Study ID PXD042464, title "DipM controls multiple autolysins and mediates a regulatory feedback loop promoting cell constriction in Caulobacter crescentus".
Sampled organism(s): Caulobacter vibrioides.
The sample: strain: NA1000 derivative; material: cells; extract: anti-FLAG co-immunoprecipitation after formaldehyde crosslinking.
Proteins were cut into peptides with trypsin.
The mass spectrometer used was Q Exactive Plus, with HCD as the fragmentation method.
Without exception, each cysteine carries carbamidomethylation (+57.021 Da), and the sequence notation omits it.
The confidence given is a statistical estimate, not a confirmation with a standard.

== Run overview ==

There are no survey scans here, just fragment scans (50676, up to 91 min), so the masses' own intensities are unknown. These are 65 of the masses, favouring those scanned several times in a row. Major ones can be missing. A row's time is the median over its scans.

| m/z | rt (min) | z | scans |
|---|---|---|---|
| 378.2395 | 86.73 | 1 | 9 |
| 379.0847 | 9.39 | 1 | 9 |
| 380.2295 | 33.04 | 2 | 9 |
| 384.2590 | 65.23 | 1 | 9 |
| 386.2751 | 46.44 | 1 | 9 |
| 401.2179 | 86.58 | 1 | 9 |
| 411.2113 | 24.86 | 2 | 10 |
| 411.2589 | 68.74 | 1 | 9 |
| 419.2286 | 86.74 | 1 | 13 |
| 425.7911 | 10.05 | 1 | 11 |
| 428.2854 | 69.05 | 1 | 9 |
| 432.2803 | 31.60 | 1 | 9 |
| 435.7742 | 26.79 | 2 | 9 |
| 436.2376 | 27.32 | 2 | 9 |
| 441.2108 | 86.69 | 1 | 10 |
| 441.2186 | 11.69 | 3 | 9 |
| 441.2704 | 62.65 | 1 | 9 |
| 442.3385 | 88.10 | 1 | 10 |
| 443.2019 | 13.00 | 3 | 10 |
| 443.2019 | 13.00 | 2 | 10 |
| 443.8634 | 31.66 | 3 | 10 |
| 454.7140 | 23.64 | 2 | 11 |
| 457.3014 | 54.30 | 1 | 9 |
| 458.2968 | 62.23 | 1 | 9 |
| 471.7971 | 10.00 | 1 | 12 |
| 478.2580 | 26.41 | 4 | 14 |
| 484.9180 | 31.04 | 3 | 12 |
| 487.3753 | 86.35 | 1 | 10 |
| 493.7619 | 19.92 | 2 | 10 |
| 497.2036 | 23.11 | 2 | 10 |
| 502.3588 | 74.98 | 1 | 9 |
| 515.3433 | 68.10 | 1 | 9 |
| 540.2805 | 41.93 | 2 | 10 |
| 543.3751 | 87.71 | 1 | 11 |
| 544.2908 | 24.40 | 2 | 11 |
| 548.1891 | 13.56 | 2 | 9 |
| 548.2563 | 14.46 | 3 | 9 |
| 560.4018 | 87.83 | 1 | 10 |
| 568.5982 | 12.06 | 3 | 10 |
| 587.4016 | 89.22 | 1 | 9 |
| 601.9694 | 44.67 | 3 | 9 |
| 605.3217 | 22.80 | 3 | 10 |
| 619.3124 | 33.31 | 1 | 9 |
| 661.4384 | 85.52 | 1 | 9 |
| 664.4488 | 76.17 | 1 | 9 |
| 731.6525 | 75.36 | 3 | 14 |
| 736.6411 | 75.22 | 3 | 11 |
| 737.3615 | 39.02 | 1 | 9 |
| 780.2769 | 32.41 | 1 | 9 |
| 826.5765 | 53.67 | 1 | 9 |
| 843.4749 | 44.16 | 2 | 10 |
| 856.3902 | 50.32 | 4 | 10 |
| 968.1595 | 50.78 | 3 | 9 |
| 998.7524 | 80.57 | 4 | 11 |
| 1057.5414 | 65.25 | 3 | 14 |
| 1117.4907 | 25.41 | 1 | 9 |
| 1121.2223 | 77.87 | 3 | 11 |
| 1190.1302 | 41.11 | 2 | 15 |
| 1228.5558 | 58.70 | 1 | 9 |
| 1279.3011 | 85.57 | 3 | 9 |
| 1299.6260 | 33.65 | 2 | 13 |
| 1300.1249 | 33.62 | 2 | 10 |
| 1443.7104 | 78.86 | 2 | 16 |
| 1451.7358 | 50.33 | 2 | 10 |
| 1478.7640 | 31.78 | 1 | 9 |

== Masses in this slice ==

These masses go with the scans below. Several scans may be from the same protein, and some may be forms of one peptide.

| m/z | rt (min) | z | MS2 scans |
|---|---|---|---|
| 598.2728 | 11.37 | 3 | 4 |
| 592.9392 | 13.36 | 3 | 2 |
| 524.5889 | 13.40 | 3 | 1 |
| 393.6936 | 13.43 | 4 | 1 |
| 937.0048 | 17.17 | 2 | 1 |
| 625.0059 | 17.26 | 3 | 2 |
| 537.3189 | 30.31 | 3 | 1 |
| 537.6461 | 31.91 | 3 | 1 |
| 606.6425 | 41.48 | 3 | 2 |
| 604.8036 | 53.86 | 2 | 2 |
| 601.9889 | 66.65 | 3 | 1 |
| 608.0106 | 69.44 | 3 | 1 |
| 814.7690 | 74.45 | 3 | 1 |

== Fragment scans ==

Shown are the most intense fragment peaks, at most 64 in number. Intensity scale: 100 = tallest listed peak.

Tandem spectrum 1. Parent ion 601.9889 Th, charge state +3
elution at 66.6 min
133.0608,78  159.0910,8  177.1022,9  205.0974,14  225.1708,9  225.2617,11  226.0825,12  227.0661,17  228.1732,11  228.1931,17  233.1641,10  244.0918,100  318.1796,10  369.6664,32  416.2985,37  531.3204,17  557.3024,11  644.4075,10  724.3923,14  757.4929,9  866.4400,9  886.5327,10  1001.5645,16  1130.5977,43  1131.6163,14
Peaks accounted for:
ion	m/z
y3+ +LRK	416.2985
y4+ +D	531.3204
y5+ +I	644.4075
y6+ +L	757.4929
y7+ +E	886.5327
y8+ +D	1001.5645
y9+ +E	1130.5977
y12++ +GFI	724.3923
b2+ +DQ	244.0918
b2-H2O+	226.0825
b2-NH3+	227.0661
internal GF-CO	177.1022
internal GF	205.0974
internal LGF	318.1796
Proposed sequence: DQLGFIEDELIDLRK
Probability: 0.99
Other candidates: n/a
Protein: Membrane fusion protein (MFP) family protein (rsaE, A0A0H3C6E1)

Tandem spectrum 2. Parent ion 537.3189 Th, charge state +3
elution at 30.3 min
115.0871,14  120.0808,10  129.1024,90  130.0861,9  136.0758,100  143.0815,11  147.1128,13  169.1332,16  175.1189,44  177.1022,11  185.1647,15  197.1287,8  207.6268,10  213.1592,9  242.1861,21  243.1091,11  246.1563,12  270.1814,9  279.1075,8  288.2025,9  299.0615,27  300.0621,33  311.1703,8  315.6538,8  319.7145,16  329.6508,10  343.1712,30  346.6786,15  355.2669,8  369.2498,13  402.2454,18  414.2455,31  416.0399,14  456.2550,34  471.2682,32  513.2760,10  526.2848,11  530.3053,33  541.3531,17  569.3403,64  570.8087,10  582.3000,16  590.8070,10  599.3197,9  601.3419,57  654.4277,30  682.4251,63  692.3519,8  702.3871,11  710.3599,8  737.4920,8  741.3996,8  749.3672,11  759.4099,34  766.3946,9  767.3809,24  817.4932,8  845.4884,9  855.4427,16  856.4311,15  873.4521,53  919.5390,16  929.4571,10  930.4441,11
Peaks accounted for:
ion	m/z
y1+ +R	175.1189
y2+ +L	288.2025
y3+ +N	402.2454
y4+ +Q	530.3053
y5+ +A	601.3419
y6+ +T	702.3871
y7+ +G	759.4099
y8+ +N	873.4521
b2+ +IK	242.1861
b3+ +I	355.2669
b6++ +VSP	319.7145
b7+ +V	737.4920
b7++	369.2498
y4-NH3+	513.2760
y7-H2O+	741.3996
y8-H2O+	855.4427
y8-NH3+	856.4311
y10-H2O++	526.2848
b3-H2O++	169.1332
internal PVN	311.1703
Proposed sequence: IKIVSPVNGTAQNLR
Probability: 0.99
Other candidates: n/a
Protein: Membrane fusion protein (MFP) family protein (rsaE, A0A0H3C6E1)

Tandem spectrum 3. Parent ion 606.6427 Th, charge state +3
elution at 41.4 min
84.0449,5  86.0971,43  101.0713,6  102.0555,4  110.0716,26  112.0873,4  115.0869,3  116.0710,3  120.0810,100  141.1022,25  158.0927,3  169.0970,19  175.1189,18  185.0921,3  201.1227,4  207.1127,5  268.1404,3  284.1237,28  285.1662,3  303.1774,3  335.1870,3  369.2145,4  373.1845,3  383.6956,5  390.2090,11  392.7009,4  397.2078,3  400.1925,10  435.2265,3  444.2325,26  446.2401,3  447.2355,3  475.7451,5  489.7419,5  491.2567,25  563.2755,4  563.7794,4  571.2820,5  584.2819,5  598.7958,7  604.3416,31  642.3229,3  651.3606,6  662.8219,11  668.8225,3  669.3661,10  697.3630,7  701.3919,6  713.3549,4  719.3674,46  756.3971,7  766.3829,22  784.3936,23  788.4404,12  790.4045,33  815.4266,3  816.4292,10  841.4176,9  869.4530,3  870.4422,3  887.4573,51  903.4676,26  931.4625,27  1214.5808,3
Peaks accounted for:
ion	m/z
y1+ +R	175.1189
y2+ +Q	303.1774
y3+ +S	390.2090
y4+ +T	491.2567
y5+ +L	604.3416
y6+ +D	719.3674
y7+ +A	790.4045
y8+ +P	887.4573
y8++	444.2325
b3+ +DQR	400.1925
b5+ +PS	584.2819
b6+ +I	697.3630
b7+ +S	784.3936
b7++	392.7009
b8+ +F	931.4625
b11+ +PAD	1214.5808
y1-NH3+	158.0927
y2-H2O+	285.1662
y3-NH3+	373.1845
y8-H2O+	869.4530
y8-H2O++	435.2265
b7-H2O+	766.3829
b7-H2O++	383.6956
a6+	669.3661
a7+	756.3971
a8+	903.4676
internal PA-CO	141.1022
internal PA	169.0970
internal PS	185.0921
internal SI	201.1227
internal PAD	284.1237
internal PADL	397.2078
imm Q-NH3	84.0449
imm L/I	86.0971
imm Q	101.0713
imm R-NH3	112.0873
imm F	120.0810
Proposed sequence: DQRPSISFPADLTSQR
Probability: 0.99
Other candidates: n/a
Protein: Membrane fusion protein (MFP) family protein (rsaE, A0A0H3C6E1)

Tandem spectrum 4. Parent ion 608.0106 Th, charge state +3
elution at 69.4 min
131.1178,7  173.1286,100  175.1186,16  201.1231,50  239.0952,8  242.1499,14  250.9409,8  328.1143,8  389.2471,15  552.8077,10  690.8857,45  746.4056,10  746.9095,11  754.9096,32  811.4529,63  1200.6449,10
Peaks accounted for:
ion	m/z
y1+ +R	175.1186
y3+ +TL	389.2471
y9++	552.8077
y11++ +YL	690.8857
y12++ +Q	754.9096
y13++ +L	811.4529
b2+ +TV	201.1231
y12-NH3++	746.4056
a2+	173.1286
internal LQ	242.1499
y12-NH3++ 13C	746.9095
Proposed sequence: TVLQYLFSPLRDTLR
Probability: 0.90
Other candidates: n/a
Protein: Membrane fusion protein (MFP) family protein (rsaE, A0A0H3C6E1)

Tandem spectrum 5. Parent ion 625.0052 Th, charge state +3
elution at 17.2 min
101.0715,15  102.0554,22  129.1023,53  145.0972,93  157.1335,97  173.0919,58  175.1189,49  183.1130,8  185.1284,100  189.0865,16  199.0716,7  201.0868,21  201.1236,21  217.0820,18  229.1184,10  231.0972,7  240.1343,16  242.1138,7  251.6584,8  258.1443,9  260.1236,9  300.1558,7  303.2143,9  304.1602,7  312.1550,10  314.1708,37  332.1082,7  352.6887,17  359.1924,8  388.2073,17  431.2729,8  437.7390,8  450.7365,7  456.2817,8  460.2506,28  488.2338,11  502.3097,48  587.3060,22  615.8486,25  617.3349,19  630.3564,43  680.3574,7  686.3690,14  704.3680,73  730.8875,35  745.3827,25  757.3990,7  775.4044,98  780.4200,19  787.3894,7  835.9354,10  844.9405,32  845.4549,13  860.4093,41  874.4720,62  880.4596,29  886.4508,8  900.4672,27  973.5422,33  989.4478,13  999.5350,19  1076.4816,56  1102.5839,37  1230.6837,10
Peaks accounted for:
ion	m/z
y1+ +R	175.1189
y2+ +K	303.2143
y3+ +Q	431.2729
y4+ +A	502.3097
y4++	251.6584
y5+ +D	617.3349
y6+ +S	704.3680
y6++	352.6887
y7+ +A	775.4044
y7++	388.2073
y8+ +V	874.4720
y8++	437.7390
y9+ +V	973.5422
y10+ +E	1102.5839
y11+ +K	1230.6837
y11++	615.8486
y13++ +TE	730.8875
y14++ +V	780.4200
y15++ +E	844.9405
y16++ +A	880.4596
b2+ +LA	185.1284
b3+ +E	314.1708
b8+	900.4672
b8++	450.7365
b9+ +V	999.5350
y7-H2O+	757.3990
y15-H2O++	835.9354
a2+	157.1335
internal VT-H2O	183.1130
internal AE	201.0868
internal VT	201.1236
internal EV	229.1184
internal TE	231.0972
internal EK-H2O	240.1343
internal EK	258.1443
internal AEV	300.1558
internal TEK	359.1924
internal KEVV	456.2817
internal TEKE	488.2338
imm Q	101.0715
imm E	102.0554
Proposed sequence: LAEVTEKEVVASDAQKR
Probability: 0.99
Other candidates: n/a
Protein: Membrane fusion protein (MFP) family protein (rsaE, A0A0H3C6E1)
Probable co-eluting peptide: TASEDDGLGVER (2+), giving b2+ 173.0919, b3+ 260.1236, y2+ 304.1602, y4+ 460.2506, y6+ 630.3564, y7+ 745.3827, y8+ 860.4093, y9+ 989.4478, y10+ 1076.4816

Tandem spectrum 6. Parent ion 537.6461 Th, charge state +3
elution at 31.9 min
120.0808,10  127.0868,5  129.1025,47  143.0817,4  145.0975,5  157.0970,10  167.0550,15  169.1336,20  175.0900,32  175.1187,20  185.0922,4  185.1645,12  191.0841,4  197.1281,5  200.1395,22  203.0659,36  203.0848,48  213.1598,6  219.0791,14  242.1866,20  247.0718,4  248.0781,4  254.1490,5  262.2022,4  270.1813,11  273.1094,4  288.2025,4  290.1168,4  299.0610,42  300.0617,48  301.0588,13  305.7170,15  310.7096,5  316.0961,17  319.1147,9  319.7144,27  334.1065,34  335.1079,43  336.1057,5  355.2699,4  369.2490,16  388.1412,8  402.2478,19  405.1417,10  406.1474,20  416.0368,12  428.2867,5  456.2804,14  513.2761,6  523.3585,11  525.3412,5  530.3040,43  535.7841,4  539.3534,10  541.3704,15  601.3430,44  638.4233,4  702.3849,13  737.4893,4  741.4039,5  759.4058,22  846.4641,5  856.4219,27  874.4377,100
Compared with scan 2, the neutral mass is about 0.98 Da heavier. Recurring here: scan 2's b7++, y1+, y2+, y3+, y4+, y5+, y6+ and y7+. Moved by the same mass: that scan's y8+ to 874.4377.
Peaks accounted for:
ion	m/z
y1+ +R	175.1187
y2+ +L	288.2025
y3+ +N	402.2478
y4+ +Q	530.3040
y5+ +A	601.3430
y6+ +T	702.3849
y7+ +G	759.4058
y8+ +N(+0.98)	874.4377
y10++ +PV	535.7841
b2+ +IK	242.1866
b3+ +I	355.2699
b5+ +VS	541.3704
b6+ +P	638.4233
b6++	319.7144
b7+ +V	737.4893
b7++	369.2490
y4-NH3+	513.2761
y7-H2O+	741.4039
y8-H2O+	856.4219
b3-H2O++	169.1336
b5-H2O+	523.3585
b6-H2O++	310.7096
internal SP-CO	157.0970
internal SP	185.0922
internal IV-CO	185.1645
internal PV	197.1281
internal IV	213.1598
internal KIVS	428.2867
Proposed sequence: IKIVSPVN(+0.98)GTAQNLR
Probability: 0.99
Other candidates: n/a
Protein: Membrane fusion protein (MFP) family protein (rsaE, A0A0H3C6E1)

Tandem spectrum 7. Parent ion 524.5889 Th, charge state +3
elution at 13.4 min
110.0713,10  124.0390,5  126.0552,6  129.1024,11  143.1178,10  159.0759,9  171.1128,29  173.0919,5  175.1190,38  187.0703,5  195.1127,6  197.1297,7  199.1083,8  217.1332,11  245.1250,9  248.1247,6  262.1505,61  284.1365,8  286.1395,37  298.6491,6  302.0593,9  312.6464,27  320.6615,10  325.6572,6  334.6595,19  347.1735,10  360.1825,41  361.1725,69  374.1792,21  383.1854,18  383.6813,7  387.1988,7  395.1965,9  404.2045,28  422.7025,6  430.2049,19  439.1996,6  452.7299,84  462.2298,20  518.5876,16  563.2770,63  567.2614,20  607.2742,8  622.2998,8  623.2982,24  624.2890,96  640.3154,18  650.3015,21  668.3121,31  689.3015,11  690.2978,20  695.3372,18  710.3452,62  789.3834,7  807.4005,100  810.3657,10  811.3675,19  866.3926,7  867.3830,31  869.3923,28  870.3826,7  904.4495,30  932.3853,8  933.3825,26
Peaks accounted for:
ion	m/z
y1+ +R	175.1190
y2+ +S	262.1505
y4+ +AE	462.2298
y5+ +T	563.2770
y6+ +F	710.3452
y7+ +P	807.4005
y7++	404.2045
y8+ +P	904.4495
y8++	452.7299
b2+ +TG	159.0759
b4+ +DR	430.2049
b5+ +H	567.2614
b5++	284.1365
b6+ +T	668.3121
b6++	334.6595
b7++ +P	383.1854
y2-NH3+	245.1250
y7-H2O+	789.3834
y7-H2O++	395.1965
b6-H2O+	650.3015
b6-H2O++	325.6572
b7-H2O++	374.1792
b8-H2O++	422.7025
a6+	640.3154
p-H2O+++	518.5876
internal TP-CO	171.1128
internal TA	173.0919
internal PP	195.1127
internal TP	199.1083
imm H	110.0713
Proposed sequence: TGDRHTPPFTAESR
Probability: 0.99
Other candidates: n/a
Protein: DUF1353 domain-containing protein (CCNA_00582, A0A0H3C5T5)

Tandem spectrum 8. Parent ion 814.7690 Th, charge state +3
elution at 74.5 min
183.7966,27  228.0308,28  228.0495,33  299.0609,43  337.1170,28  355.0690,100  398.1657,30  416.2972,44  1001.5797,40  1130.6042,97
Compared with scan 1, this peptide measures about 638.34 Da heavier. Recurring here: scan 1's y3+, y8+ and y9+.
Peaks accounted for:
ion	m/z
y3+ +LRK	416.2972
y8+	1001.5797
y9+ +E	1130.6042
b4+	398.1657
Proposed sequence: (-17.03)-QTQGLKDQLGFIEDELIDLRK
Probability: 0.60
Other candidates: n/a
Protein: Membrane fusion protein (MFP) family protein (rsaE, A0A0H3C6E1), if the peptide is right

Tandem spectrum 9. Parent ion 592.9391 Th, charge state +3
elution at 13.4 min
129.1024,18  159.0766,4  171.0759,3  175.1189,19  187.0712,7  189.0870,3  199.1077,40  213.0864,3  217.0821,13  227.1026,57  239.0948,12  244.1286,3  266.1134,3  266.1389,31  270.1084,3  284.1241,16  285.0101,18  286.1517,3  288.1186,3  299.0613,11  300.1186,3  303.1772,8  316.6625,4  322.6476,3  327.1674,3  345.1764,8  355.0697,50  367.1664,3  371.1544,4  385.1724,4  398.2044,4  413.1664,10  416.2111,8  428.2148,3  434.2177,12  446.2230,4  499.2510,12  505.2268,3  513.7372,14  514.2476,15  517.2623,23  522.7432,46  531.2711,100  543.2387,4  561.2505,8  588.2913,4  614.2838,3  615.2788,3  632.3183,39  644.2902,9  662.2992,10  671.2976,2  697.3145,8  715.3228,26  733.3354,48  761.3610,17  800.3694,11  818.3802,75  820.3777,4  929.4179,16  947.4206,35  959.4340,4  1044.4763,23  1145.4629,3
Peaks accounted for:
ion	m/z
y1+ +R	175.1189
y2+ +Q	303.1772
y3+ +M	434.2177
y4+ +P	531.2711
y4++	266.1389
y5+ +T	632.3183
y5++	316.6625
y6+ +E	761.3610
y7+ +G	818.3802
y8+ +E	947.4206
y9+ +P	1044.4763
y9++	522.7432
b2+ +TD	217.0821
b3+ +K	345.1764
b4+ +T	446.2230
b5+ +D	561.2505
b6+ +T	662.2992
b7+ +A	733.3354
b9+ +PE	959.4340
y2-NH3+	286.1517
y4-NH3+	514.2476
y7-H2O+	800.3694
y8-H2O+	929.4179
y9-H2O++	513.7372
b3-H2O+	327.1674
b4-H2O+	428.2148
b5-H2O+	543.2387
b6-H2O+	644.2902
b6-H2O++	322.6476
b7-H2O+	715.3228
a2+	189.0870
internal EG-CO	159.0766
internal EG	187.0712
internal TP	199.1077
internal PE	227.1026
internal DK	244.1286
internal PEG-H2O	266.1134
internal DTA-H2O	270.1084
internal PEG	284.1241
internal DTA	288.1186
internal DTAP	385.1724
internal PEGE	413.1664
Proposed sequence: TDKTDTAPEGETPMQR
Probability: 0.99
Other candidates: n/a
Protein: Uncharacterized protein (CCNA_01079, A0A0H3C8K8)

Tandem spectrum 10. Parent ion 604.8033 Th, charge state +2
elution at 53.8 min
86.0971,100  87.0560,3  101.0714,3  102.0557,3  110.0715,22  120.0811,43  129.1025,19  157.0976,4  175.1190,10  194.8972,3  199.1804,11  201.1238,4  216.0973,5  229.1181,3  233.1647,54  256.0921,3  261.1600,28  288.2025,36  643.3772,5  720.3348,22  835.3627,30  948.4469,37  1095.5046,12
Peaks accounted for:
ion	m/z
y1+ +R	175.1190
y2+ +L	288.2025
y6+	720.3348
y7+ +D	835.3627
y8+ +L	948.4469
y9+ +F	1095.5046
b2+ +IF	261.1600
a2+	233.1647
internal LD-CO	201.1238
internal LD	229.1181
imm L/I	86.0971
imm F	120.0811
Proposed sequence: IFLDAMDDLR
Probability: 0.99
Other candidates: n/a
Protein: DUF1353 domain-containing protein (CCNA_00582, A0A0H3C5T5)

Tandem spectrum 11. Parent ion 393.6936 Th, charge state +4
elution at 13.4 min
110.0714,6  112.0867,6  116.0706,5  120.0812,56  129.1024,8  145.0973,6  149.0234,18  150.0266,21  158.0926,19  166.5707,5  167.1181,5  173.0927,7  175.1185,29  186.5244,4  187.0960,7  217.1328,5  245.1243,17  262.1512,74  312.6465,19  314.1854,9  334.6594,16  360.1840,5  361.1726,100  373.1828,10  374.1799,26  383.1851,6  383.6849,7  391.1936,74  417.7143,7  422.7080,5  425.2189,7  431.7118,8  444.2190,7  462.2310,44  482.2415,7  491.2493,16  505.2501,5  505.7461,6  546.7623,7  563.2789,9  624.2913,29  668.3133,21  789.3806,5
Same neutral mass as scan 7, at another charge and at about the same time. The peaks in common include that scan's b6+, b6++, b7++, y1+, y2+, y4+ and y5+.
Peaks accounted for:
ion	m/z
y1+ +R	175.1185
y2+ +S	262.1512
y3+ +E	391.1936
y4+ +A	462.2310
y5+ +T	563.2789
b6+	668.3133
b6++	334.6594
b7++ +P	383.1851
b8++ +P	431.7118
b9++ +F	505.2501
y1-NH3+	158.0926
y2-NH3+	245.1243
y3-H2O+	373.1828
y3-H2O++	187.0960
y4-H2O+	444.2190
b7-H2O++	374.1799
b8-H2O++	422.7080
b10-H2O++	546.7623
internal TA-CO	145.0973
internal TA	173.0927
imm H	110.0714
imm R-NH3	112.0867
imm F	120.0812
Proposed sequence: TGDRHTPPFTAESR
Probability: 0.99
Other candidates: n/a
Protein: DUF1353 domain-containing protein (CCNA_00582, A0A0H3C5T5)

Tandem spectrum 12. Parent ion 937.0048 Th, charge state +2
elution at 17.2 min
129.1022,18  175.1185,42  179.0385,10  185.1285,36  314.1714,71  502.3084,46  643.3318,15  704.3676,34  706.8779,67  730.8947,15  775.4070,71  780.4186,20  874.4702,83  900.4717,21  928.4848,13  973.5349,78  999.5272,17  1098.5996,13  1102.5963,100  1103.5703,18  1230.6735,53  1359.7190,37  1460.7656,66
The same neutral mass as scan 5, in a different charge state and at about the same time. Shared peaks include scan 5's y6+, y7+, y8+, y9+, y10+, y11+, y13++ and y14++.
Peaks accounted for:
ion	m/z
y1+ +R	175.1185
y4+ +AQK	502.3084
y6+ +SD	704.3676
y7+ +A	775.4070
y8+ +V	874.4702
y9+ +V	973.5349
y10+ +E	1102.5963
y11+ +K	1230.6735
y12+ +E	1359.7190
y13+ +T	1460.7656
y13++	730.8947
y14++ +V	780.4186
b2+ +LA	185.1285
b3+ +E	314.1714
b6+ +VTE	643.3318
b8+ +KE	900.4717
b9+ +V	999.5272
b10+ +V	1098.5996
p-NH3++	928.4848
Proposed sequence: LAEVTEKEVVASDAQKR
Probability: 0.99
Other candidates: n/a
Protein: Membrane fusion protein (MFP) family protein (rsaE, A0A0H3C6E1)

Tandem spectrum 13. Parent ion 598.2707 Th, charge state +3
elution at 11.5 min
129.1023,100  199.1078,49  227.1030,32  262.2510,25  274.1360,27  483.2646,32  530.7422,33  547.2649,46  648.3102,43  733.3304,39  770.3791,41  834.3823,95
Against scan 9, this peptide measures about 15.99 Da heavier. Recurring here: that scan's b7+. Shifted by that mass, divided by the ion's charge: that scan's y4+ to 547.2649, y4++ to 274.1360, y5+ to 648.3102, y7+ to 834.3823, y9++ to 530.7422.
Peaks accounted for:
ion	m/z
y4+	547.2649
y4++	274.1360
y5+ +T	648.3102
y7+ +GE	834.3823
y9++ +PE	530.7422
b7+	733.3304
y4-CH4SO+	483.2646
y7-CH4SO+	770.3791
internal TP	199.1078
internal PE	227.1030
Proposed sequence: TDKTDTAPEGETPM(+15.99)QR
Probability: 0.90
Other candidates: n/a
Protein: Uncharacterized protein (CCNA_01079, A0A0H3C8K8)

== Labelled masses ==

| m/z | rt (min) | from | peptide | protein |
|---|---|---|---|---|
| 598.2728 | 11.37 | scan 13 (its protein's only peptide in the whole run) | TDKTDTAPEGETPM(+15.99)QR | Uncharacterized protein (A0A0H3C8K8) (rests on one peptide) |
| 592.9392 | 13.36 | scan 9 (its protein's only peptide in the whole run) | TDKTDTAPEGETPMQR | Uncharacterized protein (A0A0H3C8K8) (rests on one peptide) |
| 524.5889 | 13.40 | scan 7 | TGDRHTPPFTAESR | DUF1353 domain-containing protein (A0A0H3C5T5) |
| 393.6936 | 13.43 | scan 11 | TGDRHTPPFTAESR | DUF1353 domain-containing protein (A0A0H3C5T5) |
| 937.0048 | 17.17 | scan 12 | LAEVTEKEVVASDAQKR | rsaE |
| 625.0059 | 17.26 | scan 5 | LAEVTEKEVVASDAQKR | rsaE |
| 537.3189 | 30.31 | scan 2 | IKIVSPVNGTAQNLR | rsaE |
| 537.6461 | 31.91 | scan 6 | IKIVSPVN(+0.98)GTAQNLR | rsaE |
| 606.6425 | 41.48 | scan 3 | DQRPSISFPADLTSQR | rsaE |
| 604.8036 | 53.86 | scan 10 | IFLDAMDDLR | DUF1353 domain-containing protein (A0A0H3C5T5) |
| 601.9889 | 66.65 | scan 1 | DQLGFIEDELIDLRK | rsaE |
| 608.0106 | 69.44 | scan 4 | TVLQYLFSPLRDTLR | rsaE |
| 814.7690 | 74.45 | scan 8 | (-17.03)-QTQGLKDQLGFIEDELIDLRK (uncertain) | rsaE, if the peptide is right |

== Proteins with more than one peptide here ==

- Scans 1, 2, 3, 4, 5, 6 and 12: 5 peptides of Membrane fusion protein (MFP) family protein (rsaE, A0A0H3C6E1). These scans cover residues 118-133, 186-200, 269-300 and 416-430 of its 436 residues. Scan 8 may belong here too.
- Scans 7, 10 and 11: 2 peptides of DUF1353 domain-containing protein (CCNA_00582, A0A0H3C5T5). These scans cover residues 111-120 and 157-170 of its 185 residues.